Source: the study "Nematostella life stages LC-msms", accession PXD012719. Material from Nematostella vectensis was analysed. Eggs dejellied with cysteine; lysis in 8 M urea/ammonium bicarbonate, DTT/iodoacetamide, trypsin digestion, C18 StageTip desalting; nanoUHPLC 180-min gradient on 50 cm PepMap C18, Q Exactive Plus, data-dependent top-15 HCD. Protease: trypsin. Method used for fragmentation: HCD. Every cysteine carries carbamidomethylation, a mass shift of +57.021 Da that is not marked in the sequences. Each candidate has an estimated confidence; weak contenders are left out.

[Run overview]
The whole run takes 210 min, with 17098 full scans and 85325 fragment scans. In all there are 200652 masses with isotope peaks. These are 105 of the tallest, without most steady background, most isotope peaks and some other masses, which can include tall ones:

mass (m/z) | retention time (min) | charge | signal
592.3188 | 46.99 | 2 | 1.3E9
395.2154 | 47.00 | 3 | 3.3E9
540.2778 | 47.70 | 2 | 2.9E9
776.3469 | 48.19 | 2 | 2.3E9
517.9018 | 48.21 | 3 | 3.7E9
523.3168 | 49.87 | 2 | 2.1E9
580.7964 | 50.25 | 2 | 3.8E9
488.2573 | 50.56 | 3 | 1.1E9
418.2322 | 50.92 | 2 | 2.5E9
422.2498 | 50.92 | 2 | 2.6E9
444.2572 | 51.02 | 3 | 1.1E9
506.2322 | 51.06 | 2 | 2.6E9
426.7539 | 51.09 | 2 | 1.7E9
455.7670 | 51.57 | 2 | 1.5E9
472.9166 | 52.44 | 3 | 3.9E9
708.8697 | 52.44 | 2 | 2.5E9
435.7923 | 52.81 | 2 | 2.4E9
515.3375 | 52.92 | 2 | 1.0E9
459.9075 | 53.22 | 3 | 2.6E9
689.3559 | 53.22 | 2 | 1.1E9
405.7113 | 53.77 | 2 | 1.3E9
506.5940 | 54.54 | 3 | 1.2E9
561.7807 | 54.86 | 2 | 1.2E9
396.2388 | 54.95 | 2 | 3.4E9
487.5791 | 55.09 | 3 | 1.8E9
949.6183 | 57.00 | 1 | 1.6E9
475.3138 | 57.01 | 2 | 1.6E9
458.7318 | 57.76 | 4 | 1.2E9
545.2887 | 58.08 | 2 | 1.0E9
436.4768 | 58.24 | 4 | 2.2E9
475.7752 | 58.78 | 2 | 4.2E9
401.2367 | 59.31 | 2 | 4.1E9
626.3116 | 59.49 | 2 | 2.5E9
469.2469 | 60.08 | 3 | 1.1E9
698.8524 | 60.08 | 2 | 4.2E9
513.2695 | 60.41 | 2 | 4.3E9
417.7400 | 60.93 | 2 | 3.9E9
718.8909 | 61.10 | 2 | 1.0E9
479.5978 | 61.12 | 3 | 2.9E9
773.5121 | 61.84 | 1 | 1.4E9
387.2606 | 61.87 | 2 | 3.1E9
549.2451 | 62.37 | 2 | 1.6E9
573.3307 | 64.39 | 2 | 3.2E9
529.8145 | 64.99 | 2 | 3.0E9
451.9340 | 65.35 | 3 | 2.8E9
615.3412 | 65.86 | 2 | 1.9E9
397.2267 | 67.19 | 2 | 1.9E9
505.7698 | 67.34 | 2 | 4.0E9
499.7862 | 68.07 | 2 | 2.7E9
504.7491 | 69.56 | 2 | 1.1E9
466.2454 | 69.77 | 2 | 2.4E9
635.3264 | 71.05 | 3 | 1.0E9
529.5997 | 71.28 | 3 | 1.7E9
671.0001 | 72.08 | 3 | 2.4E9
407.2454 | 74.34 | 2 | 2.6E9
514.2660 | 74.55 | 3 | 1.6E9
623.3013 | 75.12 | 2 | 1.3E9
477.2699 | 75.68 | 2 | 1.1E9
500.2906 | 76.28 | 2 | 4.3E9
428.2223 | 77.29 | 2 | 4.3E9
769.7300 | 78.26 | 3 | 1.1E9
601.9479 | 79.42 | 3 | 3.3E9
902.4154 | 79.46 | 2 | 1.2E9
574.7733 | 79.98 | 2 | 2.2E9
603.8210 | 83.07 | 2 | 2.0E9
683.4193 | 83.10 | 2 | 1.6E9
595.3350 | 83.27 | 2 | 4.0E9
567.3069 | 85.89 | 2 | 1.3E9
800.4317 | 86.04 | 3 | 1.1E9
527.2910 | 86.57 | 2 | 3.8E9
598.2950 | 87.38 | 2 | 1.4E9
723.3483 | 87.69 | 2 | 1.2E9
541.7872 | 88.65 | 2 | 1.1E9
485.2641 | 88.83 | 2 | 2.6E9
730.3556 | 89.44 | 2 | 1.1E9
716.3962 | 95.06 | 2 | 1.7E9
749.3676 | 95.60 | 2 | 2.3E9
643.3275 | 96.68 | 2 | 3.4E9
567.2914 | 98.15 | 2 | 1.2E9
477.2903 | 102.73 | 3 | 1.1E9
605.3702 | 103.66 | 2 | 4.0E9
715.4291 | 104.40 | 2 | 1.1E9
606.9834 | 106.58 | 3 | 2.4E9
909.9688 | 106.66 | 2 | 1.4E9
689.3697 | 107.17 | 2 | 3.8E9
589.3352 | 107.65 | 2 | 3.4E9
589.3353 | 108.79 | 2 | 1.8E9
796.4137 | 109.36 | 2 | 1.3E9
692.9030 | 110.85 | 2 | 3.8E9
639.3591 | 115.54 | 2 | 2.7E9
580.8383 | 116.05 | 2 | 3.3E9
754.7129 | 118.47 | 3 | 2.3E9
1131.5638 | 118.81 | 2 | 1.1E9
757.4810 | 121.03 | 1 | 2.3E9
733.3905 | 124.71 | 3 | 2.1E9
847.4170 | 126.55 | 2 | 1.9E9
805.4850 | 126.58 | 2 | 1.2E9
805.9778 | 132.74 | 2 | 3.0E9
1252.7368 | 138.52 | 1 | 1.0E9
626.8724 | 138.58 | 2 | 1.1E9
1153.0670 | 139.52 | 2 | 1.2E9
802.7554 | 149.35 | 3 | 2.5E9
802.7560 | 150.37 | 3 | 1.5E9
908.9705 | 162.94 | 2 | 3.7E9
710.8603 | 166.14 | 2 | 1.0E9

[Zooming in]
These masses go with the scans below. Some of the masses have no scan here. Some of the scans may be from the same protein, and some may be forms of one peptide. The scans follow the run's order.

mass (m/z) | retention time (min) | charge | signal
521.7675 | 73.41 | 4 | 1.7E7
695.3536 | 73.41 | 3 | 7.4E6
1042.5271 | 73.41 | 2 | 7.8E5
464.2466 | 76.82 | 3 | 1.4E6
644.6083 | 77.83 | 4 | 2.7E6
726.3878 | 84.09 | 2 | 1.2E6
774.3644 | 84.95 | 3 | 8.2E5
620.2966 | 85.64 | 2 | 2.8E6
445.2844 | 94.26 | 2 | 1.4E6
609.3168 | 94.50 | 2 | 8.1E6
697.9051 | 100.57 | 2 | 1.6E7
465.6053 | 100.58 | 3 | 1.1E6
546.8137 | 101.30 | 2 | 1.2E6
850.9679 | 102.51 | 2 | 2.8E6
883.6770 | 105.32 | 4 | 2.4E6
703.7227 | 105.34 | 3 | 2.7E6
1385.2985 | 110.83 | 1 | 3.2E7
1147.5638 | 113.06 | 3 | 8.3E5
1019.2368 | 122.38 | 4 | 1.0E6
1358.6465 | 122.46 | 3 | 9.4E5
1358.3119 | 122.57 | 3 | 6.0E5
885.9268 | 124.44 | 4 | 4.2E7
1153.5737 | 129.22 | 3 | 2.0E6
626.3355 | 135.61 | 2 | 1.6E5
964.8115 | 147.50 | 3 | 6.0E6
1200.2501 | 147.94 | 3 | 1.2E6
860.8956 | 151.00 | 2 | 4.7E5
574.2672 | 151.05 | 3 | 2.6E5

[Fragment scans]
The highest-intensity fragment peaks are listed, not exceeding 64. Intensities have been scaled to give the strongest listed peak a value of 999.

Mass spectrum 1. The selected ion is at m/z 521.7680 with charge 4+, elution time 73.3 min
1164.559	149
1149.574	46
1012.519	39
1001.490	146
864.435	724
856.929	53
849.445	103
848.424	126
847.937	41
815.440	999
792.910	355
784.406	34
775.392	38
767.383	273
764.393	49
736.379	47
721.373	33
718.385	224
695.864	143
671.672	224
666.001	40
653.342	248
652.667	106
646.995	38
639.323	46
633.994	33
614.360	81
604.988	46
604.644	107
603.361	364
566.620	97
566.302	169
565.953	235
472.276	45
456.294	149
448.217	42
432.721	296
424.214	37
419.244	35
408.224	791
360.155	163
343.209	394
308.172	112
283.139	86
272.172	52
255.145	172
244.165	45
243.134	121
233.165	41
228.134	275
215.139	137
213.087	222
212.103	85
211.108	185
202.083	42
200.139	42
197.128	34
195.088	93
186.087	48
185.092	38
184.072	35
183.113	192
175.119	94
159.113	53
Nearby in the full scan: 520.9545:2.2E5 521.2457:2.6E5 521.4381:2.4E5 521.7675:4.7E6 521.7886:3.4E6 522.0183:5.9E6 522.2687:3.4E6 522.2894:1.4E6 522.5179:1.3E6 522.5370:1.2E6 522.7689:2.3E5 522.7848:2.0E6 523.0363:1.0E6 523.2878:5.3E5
Assignment: AGGSVQGHLIYHPNSFFPR [very strong, 99%]
Protein: Vitellogenin domain-containing protein (NEMVEDRAFT_v1g84136, A7RK90)
Identified fragments: {"y1": 175.12, "int. GGS-H2O": 184.07, "b3": 186.09, "int. GGS": 202.08, "y2-NH3": 255.15, "y2": 272.17, "int. GHL": 308.17, "y3": 419.24, "y7-NH3 2+": 424.21, "y7 2+": 432.72, "y4": 566.30, "y15 3+": 604.64, "y10 2+": 639.32, "y17 3+": 652.67, "y5": 653.34, "y18 3+": 671.67, "y11 2+": 695.86, "y12 2+": 764.39, "y6": 767.38, "y13 2+": 792.91, "y14-H2O 2+": 847.94, "y14-NH3 2+": 848.42, "y14 2+": 856.93, "y7": 864.44, "y8": 1001.49, "y9": 1164.56}

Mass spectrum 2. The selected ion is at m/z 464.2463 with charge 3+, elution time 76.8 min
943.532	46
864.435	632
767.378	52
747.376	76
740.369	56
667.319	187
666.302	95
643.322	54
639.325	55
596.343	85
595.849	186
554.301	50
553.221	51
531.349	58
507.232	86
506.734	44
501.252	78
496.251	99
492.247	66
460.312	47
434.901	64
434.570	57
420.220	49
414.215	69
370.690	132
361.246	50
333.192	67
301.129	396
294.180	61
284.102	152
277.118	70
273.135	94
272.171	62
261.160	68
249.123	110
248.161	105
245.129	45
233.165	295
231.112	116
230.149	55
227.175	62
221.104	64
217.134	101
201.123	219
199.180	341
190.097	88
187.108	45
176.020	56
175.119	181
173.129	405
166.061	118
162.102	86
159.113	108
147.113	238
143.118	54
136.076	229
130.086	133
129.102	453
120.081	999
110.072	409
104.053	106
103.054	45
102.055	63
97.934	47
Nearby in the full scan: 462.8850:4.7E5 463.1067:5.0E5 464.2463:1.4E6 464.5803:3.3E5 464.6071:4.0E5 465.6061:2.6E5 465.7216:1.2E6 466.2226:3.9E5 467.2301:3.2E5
Relative to scan 1, the neutral mass is about 693.33 Da lighter. The peaks in common include scan 1's y1, y2, y6, y7 and y10 2+.
Assignment: LIYHPNSFFPR [very strong, 99%]
Protein: Vitellogenin domain-containing protein (NEMVEDRAFT_v1g84136, A7RK90)
Identified fragments: {"H immonium": 110.07, "F immonium": 120.08, "Y immonium": 136.08, "y1": 175.12, "a2": 199.18, "b2": 227.18, "y2": 272.17, "int. IYH": 414.22, "y8-H2O 2+": 492.25, "y8 2+": 501.25, "y10 2+": 639.33, "y6": 767.38, "y7": 864.44}

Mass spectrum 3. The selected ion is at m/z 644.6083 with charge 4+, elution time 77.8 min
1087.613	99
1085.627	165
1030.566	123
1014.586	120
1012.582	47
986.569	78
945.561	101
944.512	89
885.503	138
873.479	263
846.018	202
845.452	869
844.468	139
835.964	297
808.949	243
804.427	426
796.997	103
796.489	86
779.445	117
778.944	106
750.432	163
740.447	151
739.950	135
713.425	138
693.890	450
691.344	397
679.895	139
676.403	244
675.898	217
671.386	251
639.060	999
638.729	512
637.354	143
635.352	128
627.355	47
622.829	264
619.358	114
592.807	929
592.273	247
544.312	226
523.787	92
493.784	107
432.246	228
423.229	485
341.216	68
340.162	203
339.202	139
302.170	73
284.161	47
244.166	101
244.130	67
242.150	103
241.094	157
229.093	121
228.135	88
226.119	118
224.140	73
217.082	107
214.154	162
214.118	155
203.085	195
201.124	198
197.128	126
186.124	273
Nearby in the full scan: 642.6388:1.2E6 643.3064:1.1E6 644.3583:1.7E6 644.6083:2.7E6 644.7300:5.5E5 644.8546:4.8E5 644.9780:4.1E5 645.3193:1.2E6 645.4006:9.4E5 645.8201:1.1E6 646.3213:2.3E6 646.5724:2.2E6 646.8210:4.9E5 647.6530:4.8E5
Assignment: KKSPELLHEGPGIIGNVLVCPTSK as its M+2 isotope [strong, 90%]
Protein: mannose-1-phosphate guanylyltransferase (NEMVEDRAFT_v1g162365, A7RT58)
Identified fragments: {"int. GIIG": 341.22, "y4": 432.25, "y5": 592.27, "b12 2+": 637.35, "y6": 691.34, "b13 2+": 693.89, "b14 2+": 750.43, "b15 2+": 778.94, "b15 2+ iso1": 779.45, "b7": 796.49, "y7": 804.43, "b16 2+": 835.96, "b17 2+": 885.50}

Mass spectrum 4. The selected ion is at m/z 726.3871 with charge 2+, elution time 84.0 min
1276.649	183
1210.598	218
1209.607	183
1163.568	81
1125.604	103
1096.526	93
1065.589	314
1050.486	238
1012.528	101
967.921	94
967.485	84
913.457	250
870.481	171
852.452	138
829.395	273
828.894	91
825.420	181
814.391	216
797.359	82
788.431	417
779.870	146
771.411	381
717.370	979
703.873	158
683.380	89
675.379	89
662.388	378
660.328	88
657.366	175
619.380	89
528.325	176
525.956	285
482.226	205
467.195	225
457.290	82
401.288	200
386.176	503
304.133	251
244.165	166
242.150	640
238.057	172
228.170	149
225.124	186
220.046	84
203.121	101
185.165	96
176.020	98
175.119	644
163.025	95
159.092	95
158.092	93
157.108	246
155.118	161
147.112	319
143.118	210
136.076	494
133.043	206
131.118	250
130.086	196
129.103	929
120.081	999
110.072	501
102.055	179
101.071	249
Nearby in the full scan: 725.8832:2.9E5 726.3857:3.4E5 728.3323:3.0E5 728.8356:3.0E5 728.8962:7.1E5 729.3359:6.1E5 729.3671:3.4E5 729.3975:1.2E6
Assignment: RNDLTSYAEILR as its M+1 isotope [weak, 50%]
Protein: RNA-polymerase II-associated protein 3-like C-terminal domain-containing protein (NEMVEDRAFT_v1g248100, A7SYL2), if the peptide is right
Identified fragments: {"E immonium": 102.06, "Y immonium": 136.08, "y1-H2O": 157.11, "y1-NH3": 158.09, "y1": 175.12, "b3": 386.18, "y3": 401.29, "precursor-NH3 2+": 717.37, "b9": 1050.49, "y9": 1065.59, "b10": 1163.57, "b11": 1276.65}

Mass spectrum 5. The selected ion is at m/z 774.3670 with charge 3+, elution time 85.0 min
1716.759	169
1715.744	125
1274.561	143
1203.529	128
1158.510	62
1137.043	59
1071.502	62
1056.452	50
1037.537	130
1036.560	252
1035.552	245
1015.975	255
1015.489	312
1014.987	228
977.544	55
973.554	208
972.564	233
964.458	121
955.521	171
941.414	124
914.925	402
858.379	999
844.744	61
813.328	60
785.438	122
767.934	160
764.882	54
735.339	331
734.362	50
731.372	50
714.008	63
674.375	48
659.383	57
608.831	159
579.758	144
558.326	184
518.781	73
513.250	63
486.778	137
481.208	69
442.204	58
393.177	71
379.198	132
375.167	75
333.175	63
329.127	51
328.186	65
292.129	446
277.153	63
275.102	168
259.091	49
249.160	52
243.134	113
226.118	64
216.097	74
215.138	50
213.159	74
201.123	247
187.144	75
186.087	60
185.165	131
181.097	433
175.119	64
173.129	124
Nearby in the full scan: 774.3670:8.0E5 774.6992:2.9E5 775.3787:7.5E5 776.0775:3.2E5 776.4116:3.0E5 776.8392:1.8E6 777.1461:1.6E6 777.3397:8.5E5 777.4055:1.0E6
Assignment: YQTVLPACLAFDKCTACSSK as its M+1 isotope [very strong, 99%]
Protein: Ubiquitin-like modifier-activating enzyme ATG7 (NEMVEDRAFT_v1g30771, A7RFZ1)
Identified fragments: {"b2-NH3": 275.10, "b2": 292.13, "int. PAC": 329.13, "b3-H2O": 375.17, "b3": 393.18, "y4": 481.21, "int. PACLA": 513.25, "y7": 813.33, "y15 2+": 858.38, "y16 2+": 914.93, "y8": 941.41, "y17 2+": 964.46, "y18 2+": 1014.99, "y18 2+ iso1": 1015.49, "y9": 1056.45, "y10": 1203.53, "y11": 1274.56, "y15": 1715.74, "y15 iso1": 1716.76}

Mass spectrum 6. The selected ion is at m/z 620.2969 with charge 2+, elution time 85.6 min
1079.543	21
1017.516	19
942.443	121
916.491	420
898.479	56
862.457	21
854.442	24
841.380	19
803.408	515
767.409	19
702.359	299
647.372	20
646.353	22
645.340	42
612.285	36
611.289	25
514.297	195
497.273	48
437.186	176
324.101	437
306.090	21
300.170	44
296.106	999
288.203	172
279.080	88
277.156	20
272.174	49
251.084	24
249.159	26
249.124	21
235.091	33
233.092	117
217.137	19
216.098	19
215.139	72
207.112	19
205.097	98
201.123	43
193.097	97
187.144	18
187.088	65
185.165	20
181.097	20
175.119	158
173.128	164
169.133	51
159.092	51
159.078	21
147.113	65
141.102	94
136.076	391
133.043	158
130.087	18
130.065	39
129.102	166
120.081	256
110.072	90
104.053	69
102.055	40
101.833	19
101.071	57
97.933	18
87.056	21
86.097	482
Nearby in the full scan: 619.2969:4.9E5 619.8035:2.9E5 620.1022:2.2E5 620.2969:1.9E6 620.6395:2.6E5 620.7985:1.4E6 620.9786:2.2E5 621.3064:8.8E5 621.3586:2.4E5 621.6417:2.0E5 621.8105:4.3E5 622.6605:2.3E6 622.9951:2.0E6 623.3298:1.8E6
Assignment: CYLTGMPELR [very strong, 99%]
Protein: MHD domain-containing protein (NEMVEDRAFT_v1g162648, A7RTW3)
Identified fragments: {"L/I immonium": 86.10, "E immonium": 102.06, "M immonium": 104.05, "a1": 133.04, "Y immonium": 136.08, "int. TG": 159.08, "y1": 175.12, "int. LT-CO": 187.14, "int. LT": 215.14, "int. YL-CO": 249.16, "int. YL": 277.16, "y2": 288.20, "a2": 296.11, "b2-H2O": 306.09, "b2": 324.10, "b3": 437.19, "y4-NH3": 497.27, "y4": 514.30, "precursor-H2O 2+": 611.29, "y5": 645.34, "y6": 702.36, "y7": 803.41, "y8-H2O": 898.48, "y8": 916.49}

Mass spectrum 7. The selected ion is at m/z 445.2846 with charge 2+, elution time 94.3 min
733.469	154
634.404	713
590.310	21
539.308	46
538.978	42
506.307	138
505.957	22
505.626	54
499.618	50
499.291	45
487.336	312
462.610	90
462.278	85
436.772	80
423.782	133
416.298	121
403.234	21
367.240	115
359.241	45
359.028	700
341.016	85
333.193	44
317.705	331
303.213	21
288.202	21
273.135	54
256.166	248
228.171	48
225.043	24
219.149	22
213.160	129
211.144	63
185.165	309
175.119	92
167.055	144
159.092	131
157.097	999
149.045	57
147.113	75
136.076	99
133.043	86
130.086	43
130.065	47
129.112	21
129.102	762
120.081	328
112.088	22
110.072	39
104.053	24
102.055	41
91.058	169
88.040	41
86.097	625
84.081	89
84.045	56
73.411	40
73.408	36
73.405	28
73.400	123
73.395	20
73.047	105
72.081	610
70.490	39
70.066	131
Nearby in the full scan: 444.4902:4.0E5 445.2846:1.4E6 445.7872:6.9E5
Assignment: (+43.01)-VLFLAKR [moderate, 70%]
Protein: protein-tyrosine-phosphatase (NEMVEDRAFT_v1g123758, A7SMI4), if the peptide is right
Identified fragments: {"V immonium": 72.08, "K-NH3 immonium": 84.08, "L/I immonium": 86.10, "R-NH3 immonium": 112.09, "F immonium": 120.08, "R immonium": 129.11, "y1": 175.12, "a2": 228.17, "b2": 256.17, "y2": 303.21, "y5 2+": 317.71, "b3": 403.23, "precursor-NH3 2+": 436.77, "y4": 487.34, "y5": 634.40}

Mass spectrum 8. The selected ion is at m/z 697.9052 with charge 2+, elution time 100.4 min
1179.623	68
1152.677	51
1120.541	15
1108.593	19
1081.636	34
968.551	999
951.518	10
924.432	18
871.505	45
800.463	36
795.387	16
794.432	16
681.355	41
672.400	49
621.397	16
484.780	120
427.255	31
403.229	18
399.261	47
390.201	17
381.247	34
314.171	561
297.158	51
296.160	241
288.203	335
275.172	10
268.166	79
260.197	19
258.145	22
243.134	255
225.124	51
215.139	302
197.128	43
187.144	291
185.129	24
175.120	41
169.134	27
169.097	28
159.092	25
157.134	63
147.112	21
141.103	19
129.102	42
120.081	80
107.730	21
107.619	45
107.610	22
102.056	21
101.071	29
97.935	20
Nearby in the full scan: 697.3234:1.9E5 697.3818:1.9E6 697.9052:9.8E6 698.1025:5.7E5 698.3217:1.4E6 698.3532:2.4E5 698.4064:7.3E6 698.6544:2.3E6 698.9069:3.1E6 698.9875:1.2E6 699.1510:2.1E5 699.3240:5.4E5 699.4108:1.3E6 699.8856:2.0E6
Assignment: EIAIPAQGIVDIR [very strong, 99%]
Protein: Transcriptional activator protein Pur-alpha (NEMVEDRAFT_v1g52380, A7S9M7)
Identified fragments: {"Q immonium": 101.07, "a1": 102.06, "int. PA-CO": 141.10, "int. IA-CO": 157.13, "int. PA": 169.10, "y1": 175.12, "int. IA": 185.13, "a2": 215.14, "b2-H2O": 225.12, "b2": 243.13, "y2": 288.20, "b3-H2O": 296.16, "int. PAQ": 297.16, "b3": 314.17, "a4": 399.26, "y3": 403.23, "b4": 427.26, "y9 2+": 484.78, "y6": 672.40, "y7": 800.46, "y8": 871.51, "y9-NH3": 951.52, "y9": 968.55, "y10": 1081.64, "y11": 1152.68}

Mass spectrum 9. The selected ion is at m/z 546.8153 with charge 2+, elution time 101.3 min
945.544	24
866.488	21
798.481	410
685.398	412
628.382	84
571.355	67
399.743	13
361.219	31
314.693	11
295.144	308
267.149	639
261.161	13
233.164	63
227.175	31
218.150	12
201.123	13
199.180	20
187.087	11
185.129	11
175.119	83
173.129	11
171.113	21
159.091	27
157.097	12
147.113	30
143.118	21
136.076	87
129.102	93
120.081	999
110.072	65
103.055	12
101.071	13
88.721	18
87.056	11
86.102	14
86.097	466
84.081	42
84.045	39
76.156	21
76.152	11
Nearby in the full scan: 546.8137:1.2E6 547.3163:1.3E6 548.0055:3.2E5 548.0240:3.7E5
Assignment: FFLGGPLSVR [very strong, 99%]
Protein: Bacterial surface antigen (D15) domain-containing protein (NEMVEDRAFT_v1g118404, A7SHC7)
Identified fragments: {"L/I immonium": 86.10, "F immonium": 120.08, "int. LG-CO": 143.12, "int. LG": 171.11, "int. LS-CO": 173.13, "y1": 175.12, "int. LS": 201.12, "int. FL-CO": 233.16, "int. FL": 261.16, "a2": 267.15, "b2": 295.14, "y6 2+": 314.69, "y3": 361.22, "y8 2+": 399.74, "y5": 571.36, "y6": 628.38, "y7": 685.40, "y8": 798.48, "y9": 945.54}

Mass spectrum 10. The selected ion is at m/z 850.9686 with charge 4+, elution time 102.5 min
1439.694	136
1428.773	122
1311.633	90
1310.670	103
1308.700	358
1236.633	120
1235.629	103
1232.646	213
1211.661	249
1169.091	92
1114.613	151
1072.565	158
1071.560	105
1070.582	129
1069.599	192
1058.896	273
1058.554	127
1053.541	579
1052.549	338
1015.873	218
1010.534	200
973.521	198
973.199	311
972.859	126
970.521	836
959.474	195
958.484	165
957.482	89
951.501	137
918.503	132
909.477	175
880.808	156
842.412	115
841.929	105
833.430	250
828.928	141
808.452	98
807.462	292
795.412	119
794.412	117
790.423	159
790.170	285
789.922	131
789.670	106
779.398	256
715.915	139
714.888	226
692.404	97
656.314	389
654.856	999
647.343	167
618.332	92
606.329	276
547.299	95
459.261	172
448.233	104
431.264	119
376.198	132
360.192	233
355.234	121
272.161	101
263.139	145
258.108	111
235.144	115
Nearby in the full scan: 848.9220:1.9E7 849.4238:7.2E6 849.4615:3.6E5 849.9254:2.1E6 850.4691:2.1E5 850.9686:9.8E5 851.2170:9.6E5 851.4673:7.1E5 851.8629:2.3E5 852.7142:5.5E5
Assignment: ILQEYITQEGHKLELAPKPPPALTNAVSWR as its M+1 isotope [strong, 90%]
Protein: MHD domain-containing protein (NEMVEDRAFT_v1g162648, A7RTW3)
Identified fragments: {"b3": 355.23, "y3": 448.23, "y4": 547.30, "y11 2+": 606.33, "y5": 618.33, "b5": 647.34, "y12 2+": 654.86, "y7": 833.43, "b14 2+": 841.93, "y24 3+": 880.81, "y25 3+": 918.50, "y26 3+": 972.86, "y26 3+ iso1": 973.20, "b17-H2O 2+": 973.52, "y27 3+": 1015.87, "y28 3+": 1058.55, "y28 3+ iso1": 1058.90, "y10": 1114.61, "y11": 1211.66, "y12": 1308.70}

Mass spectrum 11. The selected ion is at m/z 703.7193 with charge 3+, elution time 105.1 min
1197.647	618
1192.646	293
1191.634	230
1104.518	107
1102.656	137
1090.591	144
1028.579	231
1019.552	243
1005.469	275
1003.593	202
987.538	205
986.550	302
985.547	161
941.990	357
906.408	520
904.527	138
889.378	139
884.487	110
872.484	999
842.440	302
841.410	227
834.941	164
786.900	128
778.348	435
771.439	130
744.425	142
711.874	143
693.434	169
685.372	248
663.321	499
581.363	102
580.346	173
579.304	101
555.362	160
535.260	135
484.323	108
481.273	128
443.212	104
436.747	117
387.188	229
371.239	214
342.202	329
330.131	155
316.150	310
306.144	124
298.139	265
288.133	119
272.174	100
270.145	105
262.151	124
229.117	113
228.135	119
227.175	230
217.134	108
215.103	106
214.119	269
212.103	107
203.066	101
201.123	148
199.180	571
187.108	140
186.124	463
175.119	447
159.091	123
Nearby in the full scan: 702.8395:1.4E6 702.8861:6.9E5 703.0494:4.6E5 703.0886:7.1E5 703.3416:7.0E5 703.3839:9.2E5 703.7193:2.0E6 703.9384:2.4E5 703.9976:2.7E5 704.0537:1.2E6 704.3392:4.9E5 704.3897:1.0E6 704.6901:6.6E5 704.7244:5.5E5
Assignment: IGPNVVIGPGVVVQDGACLSR as its M+2 isotope [very strong, 99%]
Protein: mannose-1-phosphate guanylyltransferase (NEMVEDRAFT_v1g162365, A7RT58)
Identified fragments: {"y1": 175.12, "int. GPG": 212.10, "y2": 262.15, "b5": 481.27, "y4": 535.26, "b6": 580.35, "y6": 663.32, "b7": 693.43, "y7": 778.35, "y8-NH3": 889.38, "b10": 904.53, "y8": 906.41, "b11-NH3": 986.55, "b11": 1003.59, "y9": 1005.47, "b12": 1102.66}

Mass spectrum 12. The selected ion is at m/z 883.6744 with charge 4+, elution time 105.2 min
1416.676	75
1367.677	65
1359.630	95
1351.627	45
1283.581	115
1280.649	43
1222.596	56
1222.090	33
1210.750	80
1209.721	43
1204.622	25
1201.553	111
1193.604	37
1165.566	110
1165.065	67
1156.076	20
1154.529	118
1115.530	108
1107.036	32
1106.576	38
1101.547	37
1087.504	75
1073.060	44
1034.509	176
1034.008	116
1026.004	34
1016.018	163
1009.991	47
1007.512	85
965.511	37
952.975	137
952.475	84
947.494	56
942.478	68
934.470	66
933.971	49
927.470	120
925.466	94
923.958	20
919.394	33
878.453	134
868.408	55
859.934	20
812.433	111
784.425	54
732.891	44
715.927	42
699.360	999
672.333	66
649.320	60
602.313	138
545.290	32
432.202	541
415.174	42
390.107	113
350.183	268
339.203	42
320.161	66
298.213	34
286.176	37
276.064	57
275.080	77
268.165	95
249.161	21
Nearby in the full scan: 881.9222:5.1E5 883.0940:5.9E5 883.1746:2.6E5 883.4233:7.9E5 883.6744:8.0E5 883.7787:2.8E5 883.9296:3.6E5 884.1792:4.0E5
Assignment: KLDEYYLNDEPKPLQGYYVNCDLPGLPCR as its M+2 isotope [very strong, 99%]
Protein: Ubiquitin-like modifier-activating enzyme ATG7 (NEMVEDRAFT_v1g30771, A7RFZ1)
Identified fragments: {"int. LPG": 268.17, "int. NC": 275.08, "int. CD": 276.06, "b3-H2O": 339.20, "y6 2+": 350.18, "int. NCD": 390.11, "y3-NH3": 415.17, "y3": 432.20, "y4": 545.29, "y5": 602.31, "b5": 649.32, "y6": 699.36, "y7": 812.43, "b14 2+": 859.93, "b21 3+": 868.41, "b15 2+": 923.96, "b7": 925.47, "y8": 927.47, "b16 2+": 952.48, "b16 2+ iso1": 952.98, "b17 2+": 1034.01, "b17 2+ iso1": 1034.51, "y9": 1087.50, "b18-NH3 2+": 1107.04, "b18 2+": 1115.53, "b9": 1154.53, "b19-H2O 2+": 1156.08, "b19 2+": 1165.07, "b19 2+ iso1": 1165.57, "y10": 1201.55, "b20 2+": 1222.09, "b20 2+ iso1": 1222.60, "b10": 1283.58, "b22 2+": 1359.63}

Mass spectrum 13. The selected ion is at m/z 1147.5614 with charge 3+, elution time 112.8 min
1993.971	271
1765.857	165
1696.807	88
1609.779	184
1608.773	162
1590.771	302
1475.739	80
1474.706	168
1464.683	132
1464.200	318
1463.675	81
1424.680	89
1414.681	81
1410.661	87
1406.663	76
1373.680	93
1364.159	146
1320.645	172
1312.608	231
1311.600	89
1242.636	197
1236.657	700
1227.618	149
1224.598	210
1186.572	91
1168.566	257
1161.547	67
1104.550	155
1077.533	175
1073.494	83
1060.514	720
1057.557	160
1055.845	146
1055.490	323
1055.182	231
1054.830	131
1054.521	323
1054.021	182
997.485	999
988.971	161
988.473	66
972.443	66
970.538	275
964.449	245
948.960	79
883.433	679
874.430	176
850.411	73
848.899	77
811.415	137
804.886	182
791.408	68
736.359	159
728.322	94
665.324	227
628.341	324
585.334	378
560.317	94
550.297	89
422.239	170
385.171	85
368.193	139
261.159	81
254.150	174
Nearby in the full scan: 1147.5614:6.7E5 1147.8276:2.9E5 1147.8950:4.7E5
Assignment: IFPGVNSSGEMLTIPMPGHTMGQSPEAIASVQR as its M+1 isotope [strong, 85%]
Protein: Ubiquitin-like modifier-activating enzyme ATG7 (NEMVEDRAFT_v1g30771, A7RFZ1)
Identified fragments: {"int. PGV": 254.15, "b2": 261.16, "int. PGVN": 368.19, "int. SPEA": 385.17, "y5": 560.32, "b6": 628.34, "y17-H2O 2+": 874.43, "y17 2+": 883.43, "y18 2+": 948.96, "y9": 970.54, "b10": 988.47, "y19-NH3 2+": 988.97, "y19 2+": 997.49, "y20 2+": 1054.02, "y20 2+ iso1": 1054.52, "y10": 1057.56, "y31 3+": 1060.51, "y21 2+": 1104.55, "y12": 1242.64, "y13": 1373.68, "y27 2+": 1406.66, "y28 2+": 1463.68, "y14": 1474.71, "y17": 1765.86, "y19": 1993.97}

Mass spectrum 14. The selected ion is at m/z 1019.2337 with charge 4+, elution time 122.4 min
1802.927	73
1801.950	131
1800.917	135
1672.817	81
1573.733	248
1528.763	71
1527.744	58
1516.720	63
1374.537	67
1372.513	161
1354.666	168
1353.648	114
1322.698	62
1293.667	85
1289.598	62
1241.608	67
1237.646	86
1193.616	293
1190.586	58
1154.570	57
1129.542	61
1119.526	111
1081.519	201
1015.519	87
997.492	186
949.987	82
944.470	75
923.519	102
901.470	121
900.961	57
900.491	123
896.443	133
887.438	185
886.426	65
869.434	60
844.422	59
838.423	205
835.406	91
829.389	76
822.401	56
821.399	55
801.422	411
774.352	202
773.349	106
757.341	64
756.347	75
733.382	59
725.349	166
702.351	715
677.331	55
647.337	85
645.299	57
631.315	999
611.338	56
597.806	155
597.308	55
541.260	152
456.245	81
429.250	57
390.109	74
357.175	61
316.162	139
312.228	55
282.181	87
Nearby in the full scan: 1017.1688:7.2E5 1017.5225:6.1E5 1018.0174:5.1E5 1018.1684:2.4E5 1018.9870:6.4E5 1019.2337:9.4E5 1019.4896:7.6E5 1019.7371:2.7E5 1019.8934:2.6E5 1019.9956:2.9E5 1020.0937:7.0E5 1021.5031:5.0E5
Assignment: VLSFPSCSPSKPDLTALPGTSLGCYFCNDVVAPGNSTR as its M+2 isotope [strong, 90%]
Protein: Ubiquitin-like modifier-activating enzyme ATG7 (NEMVEDRAFT_v1g30771, A7RFZ1)
Identified fragments: {"b3-H2O": 282.18, "y6 2+": 316.16, "int. CND": 390.11, "b4-H2O": 429.25, "int. PGTSL": 456.25, "int. PDLTAL": 611.34, "y6": 631.32, "y12 2+": 645.30, "y7": 702.35, "y8": 801.42, "b16 2+": 844.42, "y9": 900.49, "b17 2+": 900.96, "b17 2+ iso1": 901.47, "y10": 1015.52, "b11": 1190.59, "y12": 1289.60, "b17": 1800.92}

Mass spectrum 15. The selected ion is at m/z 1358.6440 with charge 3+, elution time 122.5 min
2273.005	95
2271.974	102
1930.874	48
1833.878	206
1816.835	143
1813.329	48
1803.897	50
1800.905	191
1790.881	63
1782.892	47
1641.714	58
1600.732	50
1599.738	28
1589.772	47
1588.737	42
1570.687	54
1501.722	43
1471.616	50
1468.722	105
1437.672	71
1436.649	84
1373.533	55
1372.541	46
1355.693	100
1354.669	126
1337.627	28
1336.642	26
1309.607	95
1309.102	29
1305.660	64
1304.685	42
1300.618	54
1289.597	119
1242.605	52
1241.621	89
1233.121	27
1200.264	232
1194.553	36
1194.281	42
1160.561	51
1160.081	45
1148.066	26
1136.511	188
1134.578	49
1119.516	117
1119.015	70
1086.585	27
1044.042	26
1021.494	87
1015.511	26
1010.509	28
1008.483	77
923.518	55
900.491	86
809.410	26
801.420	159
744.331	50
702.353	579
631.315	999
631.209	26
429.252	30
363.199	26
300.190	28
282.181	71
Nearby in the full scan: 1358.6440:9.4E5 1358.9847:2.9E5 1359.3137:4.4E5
Assignment: VLSFPSCSPSKPDLTALPGTSLGCYFCNDVVAPGNSTR as its M+2 isotope [strong, 90%]
Protein: Ubiquitin-like modifier-activating enzyme ATG7 (NEMVEDRAFT_v1g30771, A7RFZ1)
Identified fragments: {"b3-H2O": 282.18, "b3": 300.19, "y3": 363.20, "b4-H2O": 429.25, "y6": 631.32, "y7": 702.35, "y8": 801.42, "y9": 900.49, "y10": 1015.51, "y21 2+": 1136.51, "b23-H2O 2+": 1148.07, "y12": 1289.60, "y13": 1436.65, "y30-H2O 2+": 1588.74, "y14": 1599.74, "y14 iso1": 1600.73, "b17-H2O": 1782.89, "b17": 1800.91, "y34 2+": 1813.33, "y21": 2271.97}

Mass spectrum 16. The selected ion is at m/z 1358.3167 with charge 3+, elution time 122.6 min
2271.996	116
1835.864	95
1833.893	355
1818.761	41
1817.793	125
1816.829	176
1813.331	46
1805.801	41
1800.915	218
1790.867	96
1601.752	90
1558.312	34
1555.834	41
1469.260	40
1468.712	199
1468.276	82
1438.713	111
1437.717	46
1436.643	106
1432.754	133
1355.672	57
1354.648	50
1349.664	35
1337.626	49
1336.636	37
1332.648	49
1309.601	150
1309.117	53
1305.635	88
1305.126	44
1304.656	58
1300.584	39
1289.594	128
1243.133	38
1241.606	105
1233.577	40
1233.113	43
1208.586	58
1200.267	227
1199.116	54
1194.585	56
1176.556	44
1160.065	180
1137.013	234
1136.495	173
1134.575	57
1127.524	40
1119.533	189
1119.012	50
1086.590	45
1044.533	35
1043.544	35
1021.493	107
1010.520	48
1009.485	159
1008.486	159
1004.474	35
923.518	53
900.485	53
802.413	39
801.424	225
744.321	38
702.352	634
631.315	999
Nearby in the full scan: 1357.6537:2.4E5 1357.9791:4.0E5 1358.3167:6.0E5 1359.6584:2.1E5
Assignment: VLSFPSCSPSKPDLTALPGTSLGCYFCNDVVAPGNSTR as its M+1 isotope [weak, 60%]
Protein: Ubiquitin-like modifier-activating enzyme ATG7 (NEMVEDRAFT_v1g30771, A7RFZ1), if the peptide is right
Identified fragments: {"y6": 631.32, "y7": 702.35, "y8": 801.42, "y9": 900.49, "y21 2+": 1136.50, "y12": 1289.59, "y13": 1436.64, "b17": 1800.92, "y34 2+": 1813.33, "y21": 2272.00}

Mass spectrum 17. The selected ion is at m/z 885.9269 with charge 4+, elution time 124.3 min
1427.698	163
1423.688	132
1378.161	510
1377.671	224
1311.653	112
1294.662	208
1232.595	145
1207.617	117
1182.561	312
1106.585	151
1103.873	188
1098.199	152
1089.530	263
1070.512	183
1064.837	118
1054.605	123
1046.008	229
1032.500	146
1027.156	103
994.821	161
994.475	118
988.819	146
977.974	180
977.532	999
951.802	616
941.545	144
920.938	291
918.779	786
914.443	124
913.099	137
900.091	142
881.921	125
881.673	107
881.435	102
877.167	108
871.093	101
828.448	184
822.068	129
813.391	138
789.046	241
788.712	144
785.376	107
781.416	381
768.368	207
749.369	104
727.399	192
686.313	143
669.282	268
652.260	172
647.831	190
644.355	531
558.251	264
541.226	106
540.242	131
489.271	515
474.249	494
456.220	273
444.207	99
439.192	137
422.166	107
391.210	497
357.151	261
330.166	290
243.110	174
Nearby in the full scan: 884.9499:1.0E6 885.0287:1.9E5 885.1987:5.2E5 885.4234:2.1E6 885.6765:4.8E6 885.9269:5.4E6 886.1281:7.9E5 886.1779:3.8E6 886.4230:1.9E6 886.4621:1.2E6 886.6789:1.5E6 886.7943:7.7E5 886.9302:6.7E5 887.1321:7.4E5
Assignment: TEVNNQVGSFVWSHLTNAMESTEPVHGLPMAR as its M+2 isotope [very strong, 99%]
Protein: Vitellogenin domain-containing protein (NEMVEDRAFT_v1g84136, A7RK90)
Identified fragments: {"int. NQ": 243.11, "b3": 330.17, "int. NNQ": 357.15, "y7 2+": 391.21, "b4": 444.21, "int. VNNQ": 456.22, "y4": 474.25, "y9 2+": 489.27, "b5-H2O": 540.24, "b5-NH3": 541.23, "b5": 558.25, "y6": 644.36, "y12 2+": 647.83, "b6-NH3": 669.28, "b6": 686.31, "y7": 781.42, "b7": 785.38, "y21 3+": 788.71, "y21 3+ iso1": 789.05, "y15 2+": 813.39, "y25 3+": 918.78, "y17 2+": 920.94, "y26 3+": 951.80, "y9": 977.53, "y27 3+": 994.48, "y28 3+": 1032.50, "y19 2+": 1046.01, "y29 3+": 1070.51, "y20 2+": 1089.53, "y10": 1106.59, "y21 2+": 1182.56, "y11": 1207.62, "y12": 1294.66, "y25 2+": 1377.67, "y25 2+ iso1": 1378.16, "y13": 1423.69}

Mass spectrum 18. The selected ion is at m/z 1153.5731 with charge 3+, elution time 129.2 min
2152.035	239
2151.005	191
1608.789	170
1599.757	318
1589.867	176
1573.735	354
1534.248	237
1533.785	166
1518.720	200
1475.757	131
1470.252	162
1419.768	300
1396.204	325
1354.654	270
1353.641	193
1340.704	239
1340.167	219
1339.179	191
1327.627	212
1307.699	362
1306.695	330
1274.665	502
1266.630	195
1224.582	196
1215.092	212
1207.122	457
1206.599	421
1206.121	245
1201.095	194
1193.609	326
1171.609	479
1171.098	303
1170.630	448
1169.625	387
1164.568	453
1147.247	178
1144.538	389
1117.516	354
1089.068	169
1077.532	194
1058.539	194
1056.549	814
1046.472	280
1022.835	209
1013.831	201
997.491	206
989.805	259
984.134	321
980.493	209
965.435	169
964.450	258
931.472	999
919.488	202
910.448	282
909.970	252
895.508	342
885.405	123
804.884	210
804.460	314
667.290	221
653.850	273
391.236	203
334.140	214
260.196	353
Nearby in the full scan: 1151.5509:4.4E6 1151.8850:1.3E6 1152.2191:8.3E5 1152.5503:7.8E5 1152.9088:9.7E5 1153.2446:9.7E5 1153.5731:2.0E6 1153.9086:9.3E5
Assignment: AFDWFLEHAYNTGDTVGILHIHDLSNVMIK as its M+2 isotope [strong, 95%]
Protein: UspA domain-containing protein (NEMVEDRAFT_v1g211421, A7SFD3)
Identified fragments: {"y2": 260.20, "b3": 334.14, "y3": 391.24, "y11 2+": 653.85, "b5": 667.29, "y7": 804.46, "y16 2+": 895.51, "y8": 919.49, "b8": 1046.47, "y9": 1056.55, "y20 2+": 1089.07, "b9": 1117.52, "b20 2+": 1144.54, "precursor-NH3 3+": 1147.25, "y10": 1169.63, "y10 iso1": 1170.63, "b21 2+": 1201.10, "y22 2+": 1206.12, "y23 2+": 1274.67, "y11": 1306.70, "y11 iso1": 1307.70, "y24 2+": 1339.18, "y12": 1419.77, "y14": 1589.87, "b19": 2151.01}

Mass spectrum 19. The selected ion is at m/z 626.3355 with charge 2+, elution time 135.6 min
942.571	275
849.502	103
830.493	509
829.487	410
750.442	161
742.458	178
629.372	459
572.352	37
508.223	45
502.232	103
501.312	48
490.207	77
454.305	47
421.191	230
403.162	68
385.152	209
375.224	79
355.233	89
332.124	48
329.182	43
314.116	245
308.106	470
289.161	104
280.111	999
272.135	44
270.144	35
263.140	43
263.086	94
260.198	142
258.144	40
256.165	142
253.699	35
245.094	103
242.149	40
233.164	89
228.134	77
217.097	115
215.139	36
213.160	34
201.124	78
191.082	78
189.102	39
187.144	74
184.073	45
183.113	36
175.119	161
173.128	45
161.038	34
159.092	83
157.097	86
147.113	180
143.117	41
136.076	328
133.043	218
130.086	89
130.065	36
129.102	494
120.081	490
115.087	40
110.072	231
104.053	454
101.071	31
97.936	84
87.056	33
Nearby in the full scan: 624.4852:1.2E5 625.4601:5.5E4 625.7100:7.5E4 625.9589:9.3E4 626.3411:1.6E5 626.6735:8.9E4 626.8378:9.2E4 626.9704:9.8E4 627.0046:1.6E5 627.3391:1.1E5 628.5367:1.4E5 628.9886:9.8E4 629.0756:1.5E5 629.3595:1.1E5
Assignment: (+42.01)-AMSAVYVLDIK [very strong, 99%]
Protein: MHD domain-containing protein (NEMVEDRAFT_v1g162648, A7RTW3)
Identified fragments: {"M immonium": 104.05, "y1-H2O": 129.10, "y1-NH3": 130.09, "Y immonium": 136.08, "y1": 147.11, "a2": 217.10, "b2": 245.09, "int. SAV": 258.14, "y2": 260.20, "b3-H2O": 314.12, "b3": 332.12, "y3": 375.22, "b4-H2O": 385.15, "b4": 403.16, "b5": 502.23, "y6": 750.44, "y7": 849.50}

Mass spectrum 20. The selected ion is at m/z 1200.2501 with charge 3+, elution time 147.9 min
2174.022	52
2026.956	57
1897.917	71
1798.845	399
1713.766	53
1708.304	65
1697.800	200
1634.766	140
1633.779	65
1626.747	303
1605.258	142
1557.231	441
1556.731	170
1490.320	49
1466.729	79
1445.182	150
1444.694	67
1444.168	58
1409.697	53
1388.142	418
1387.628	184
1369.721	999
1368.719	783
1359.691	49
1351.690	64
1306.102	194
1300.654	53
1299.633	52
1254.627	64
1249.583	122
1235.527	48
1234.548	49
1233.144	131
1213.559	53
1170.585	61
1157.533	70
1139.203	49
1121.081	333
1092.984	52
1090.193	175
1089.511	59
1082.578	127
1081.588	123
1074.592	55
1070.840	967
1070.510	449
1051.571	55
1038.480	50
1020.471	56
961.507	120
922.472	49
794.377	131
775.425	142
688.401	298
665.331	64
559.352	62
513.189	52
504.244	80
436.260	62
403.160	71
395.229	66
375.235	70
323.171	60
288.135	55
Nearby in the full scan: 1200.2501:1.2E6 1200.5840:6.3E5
Assignment: ALFGPPQLYNALQFCGFTSWETFKEFQQSR as its M+1 isotope [strong, 90%]
Protein: Nudix hydrolase domain-containing protein (NEMVEDRAFT_v1g125165, A7SNP6)
Identified fragments: {"y5": 665.33, "y6": 794.38, "y7": 922.47, "y27 3+": 1089.51, "y17 2+": 1092.98, "y9": 1170.59, "y19 2+": 1213.56, "y10": 1299.63, "y21 2+": 1306.10, "y22 2+": 1387.63, "y23 2+": 1444.17, "y25 2+": 1556.73, "y25 2+ iso1": 1557.23, "y26 2+": 1605.26, "y27 2+": 1633.78}

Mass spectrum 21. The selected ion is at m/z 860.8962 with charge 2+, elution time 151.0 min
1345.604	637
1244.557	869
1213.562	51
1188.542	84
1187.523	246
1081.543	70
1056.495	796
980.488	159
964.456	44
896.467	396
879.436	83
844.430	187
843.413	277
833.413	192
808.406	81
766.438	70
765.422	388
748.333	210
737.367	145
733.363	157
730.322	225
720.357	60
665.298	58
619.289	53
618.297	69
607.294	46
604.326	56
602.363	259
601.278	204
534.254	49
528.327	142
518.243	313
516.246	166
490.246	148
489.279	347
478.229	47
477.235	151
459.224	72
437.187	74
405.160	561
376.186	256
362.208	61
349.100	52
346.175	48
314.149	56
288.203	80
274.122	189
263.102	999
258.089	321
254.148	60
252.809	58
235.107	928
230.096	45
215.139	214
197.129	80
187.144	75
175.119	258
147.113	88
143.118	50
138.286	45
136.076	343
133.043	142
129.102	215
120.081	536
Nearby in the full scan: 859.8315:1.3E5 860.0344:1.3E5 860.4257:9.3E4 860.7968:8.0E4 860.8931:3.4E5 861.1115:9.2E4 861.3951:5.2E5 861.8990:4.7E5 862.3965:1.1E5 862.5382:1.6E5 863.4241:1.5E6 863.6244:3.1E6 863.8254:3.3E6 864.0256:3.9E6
Assignment: DFLTGMCMYLNSLR [very strong, 99%]
Protein: mannose-1-phosphate guanylyltransferase (NEMVEDRAFT_v1g162365, A7RT58)
Identified fragments: {"F immonium": 120.08, "C(cam) immonium": 133.04, "Y immonium": 136.08, "y1": 175.12, "int. LT-CO": 187.14, "int. LT-H2O": 197.13, "int. LT": 215.14, "a2": 235.11, "b2": 263.10, "y2": 288.20, "int. GMC": 349.10, "int. FLT": 362.21, "b3": 376.19, "b4-H2O": 459.22, "b4": 477.24, "int. YLNS": 478.23, "y4": 489.28, "b5-H2O": 516.25, "b5": 534.25, "y5": 602.36, "b6": 665.30, "y6": 765.42, "y7-NH3": 879.44, "y7": 896.47, "y8": 1056.50, "y9": 1187.52, "y10": 1244.56, "y11": 1345.60}

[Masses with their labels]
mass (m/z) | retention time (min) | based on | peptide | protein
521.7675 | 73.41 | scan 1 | AGGSVQGHLIYHPNSFFPR | Vitellogenin domain-containing protein (A7RK90)
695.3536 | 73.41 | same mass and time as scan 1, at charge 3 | AGGSVQGHLIYHPNSFFPR | Vitellogenin domain-containing protein (A7RK90)
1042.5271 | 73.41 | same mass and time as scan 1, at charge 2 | AGGSVQGHLIYHPNSFFPR | Vitellogenin domain-containing protein (A7RK90)
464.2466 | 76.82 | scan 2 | LIYHPNSFFPR | Vitellogenin domain-containing protein (A7RK90)
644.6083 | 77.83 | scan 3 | KKSPELLHEGPGIIGNVLVCPTSK as its M+2 isotope | mannose-1-phosphate guanylyltransferase (A7RT58)
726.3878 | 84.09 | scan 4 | RNDLTSYAEILR as its M+1 isotope (uncertain) | RNA-polymerase II-associated protein 3-like C-terminal domain-containing protein (A7SYL2), if the peptide is right
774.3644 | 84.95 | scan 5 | YQTVLPACLAFDKCTACSSK as its M+1 isotope | Ubiquitin-like modifier-activating enzyme ATG7 (A7RFZ1)
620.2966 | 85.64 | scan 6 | CYLTGMPELR | MHD domain-containing protein (A7RTW3)
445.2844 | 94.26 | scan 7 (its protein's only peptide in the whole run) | (+43.01)-VLFLAKR (uncertain) | protein-tyrosine-phosphatase (A7SMI4), if the peptide is right (rests on one peptide)
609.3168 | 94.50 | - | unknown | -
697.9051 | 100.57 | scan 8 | EIAIPAQGIVDIR | Transcriptional activator protein Pur-alpha (A7S9M7)
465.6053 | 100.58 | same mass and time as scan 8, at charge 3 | EIAIPAQGIVDIR | Transcriptional activator protein Pur-alpha (A7S9M7)
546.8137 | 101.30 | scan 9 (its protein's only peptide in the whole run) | FFLGGPLSVR | Bacterial surface antigen (D15) domain-containing protein (A7SHC7) (rests on one peptide)
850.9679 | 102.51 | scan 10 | ILQEYITQEGHKLELAPKPPPALTNAVSWR as its M+1 isotope | MHD domain-containing protein (A7RTW3)
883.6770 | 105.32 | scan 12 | KLDEYYLNDEPKPLQGYYVNCDLPGLPCR as its M+2 isotope | Ubiquitin-like modifier-activating enzyme ATG7 (A7RFZ1)
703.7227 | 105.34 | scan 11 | IGPNVVIGPGVVVQDGACLSR as its M+2 isotope | mannose-1-phosphate guanylyltransferase (A7RT58)
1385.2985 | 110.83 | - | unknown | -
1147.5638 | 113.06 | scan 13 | IFPGVNSSGEMLTIPMPGHTMGQSPEAIASVQR as its M+1 isotope | Ubiquitin-like modifier-activating enzyme ATG7 (A7RFZ1)
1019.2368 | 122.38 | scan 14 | VLSFPSCSPSKPDLTALPGTSLGCYFCNDVVAPGNSTR as its M+2 isotope | Ubiquitin-like modifier-activating enzyme ATG7 (A7RFZ1)
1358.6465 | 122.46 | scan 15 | VLSFPSCSPSKPDLTALPGTSLGCYFCNDVVAPGNSTR as its M+2 isotope | Ubiquitin-like modifier-activating enzyme ATG7 (A7RFZ1)
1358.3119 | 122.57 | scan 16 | VLSFPSCSPSKPDLTALPGTSLGCYFCNDVVAPGNSTR as its M+1 isotope (uncertain) | Ubiquitin-like modifier-activating enzyme ATG7 (A7RFZ1), if the peptide is right
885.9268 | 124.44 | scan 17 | TEVNNQVGSFVWSHLTNAMESTEPVHGLPMAR as its M+2 isotope | Vitellogenin domain-containing protein (A7RK90)
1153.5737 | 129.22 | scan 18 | AFDWFLEHAYNTGDTVGILHIHDLSNVMIK as its M+2 isotope | UspA domain-containing protein (A7SFD3)
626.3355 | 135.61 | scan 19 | (+42.01)-AMSAVYVLDIK | MHD domain-containing protein (A7RTW3)
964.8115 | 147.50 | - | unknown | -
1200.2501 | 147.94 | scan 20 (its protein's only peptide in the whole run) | ALFGPPQLYNALQFCGFTSWETFKEFQQSR as its M+1 isotope | Nudix hydrolase domain-containing protein (A7SNP6) (rests on one peptide)
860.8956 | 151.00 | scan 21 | DFLTGMCMYLNSLR | mannose-1-phosphate guanylyltransferase (A7RT58)
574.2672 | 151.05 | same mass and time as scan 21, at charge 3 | DFLTGMCMYLNSLR | mannose-1-phosphate guanylyltransferase (A7RT58)

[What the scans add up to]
- Scans 1, 2 and 17: 3 peptides of Vitellogenin domain-containing protein (NEMVEDRAFT_v1g84136, A7RK90). These scans cover residues 73-104 and 140-158 of its 168 residues.
- Scans 3, 11 and 21: 3 peptides of mannose-1-phosphate guanylyltransferase (NEMVEDRAFT_v1g162365, A7RT58). These scans cover residues 224-261 and 268-288 of its 360 residues.
- Scans 5, 12, 13, 14 and 15: 4 peptides of Ubiquitin-like modifier-activating enzyme ATG7 (NEMVEDRAFT_v1g30771, A7RFZ1). These scans cover residues 35-63, 425-457, 515-552 and 616-635 of its 667 residues. Scan 16 may belong here too.
- Scans 6, 10 and 19: 3 peptides of MHD domain-containing protein (NEMVEDRAFT_v1g162648, A7RTW3). These scans cover residues 2-12, 131-160 and 202-211 of its 423 residues.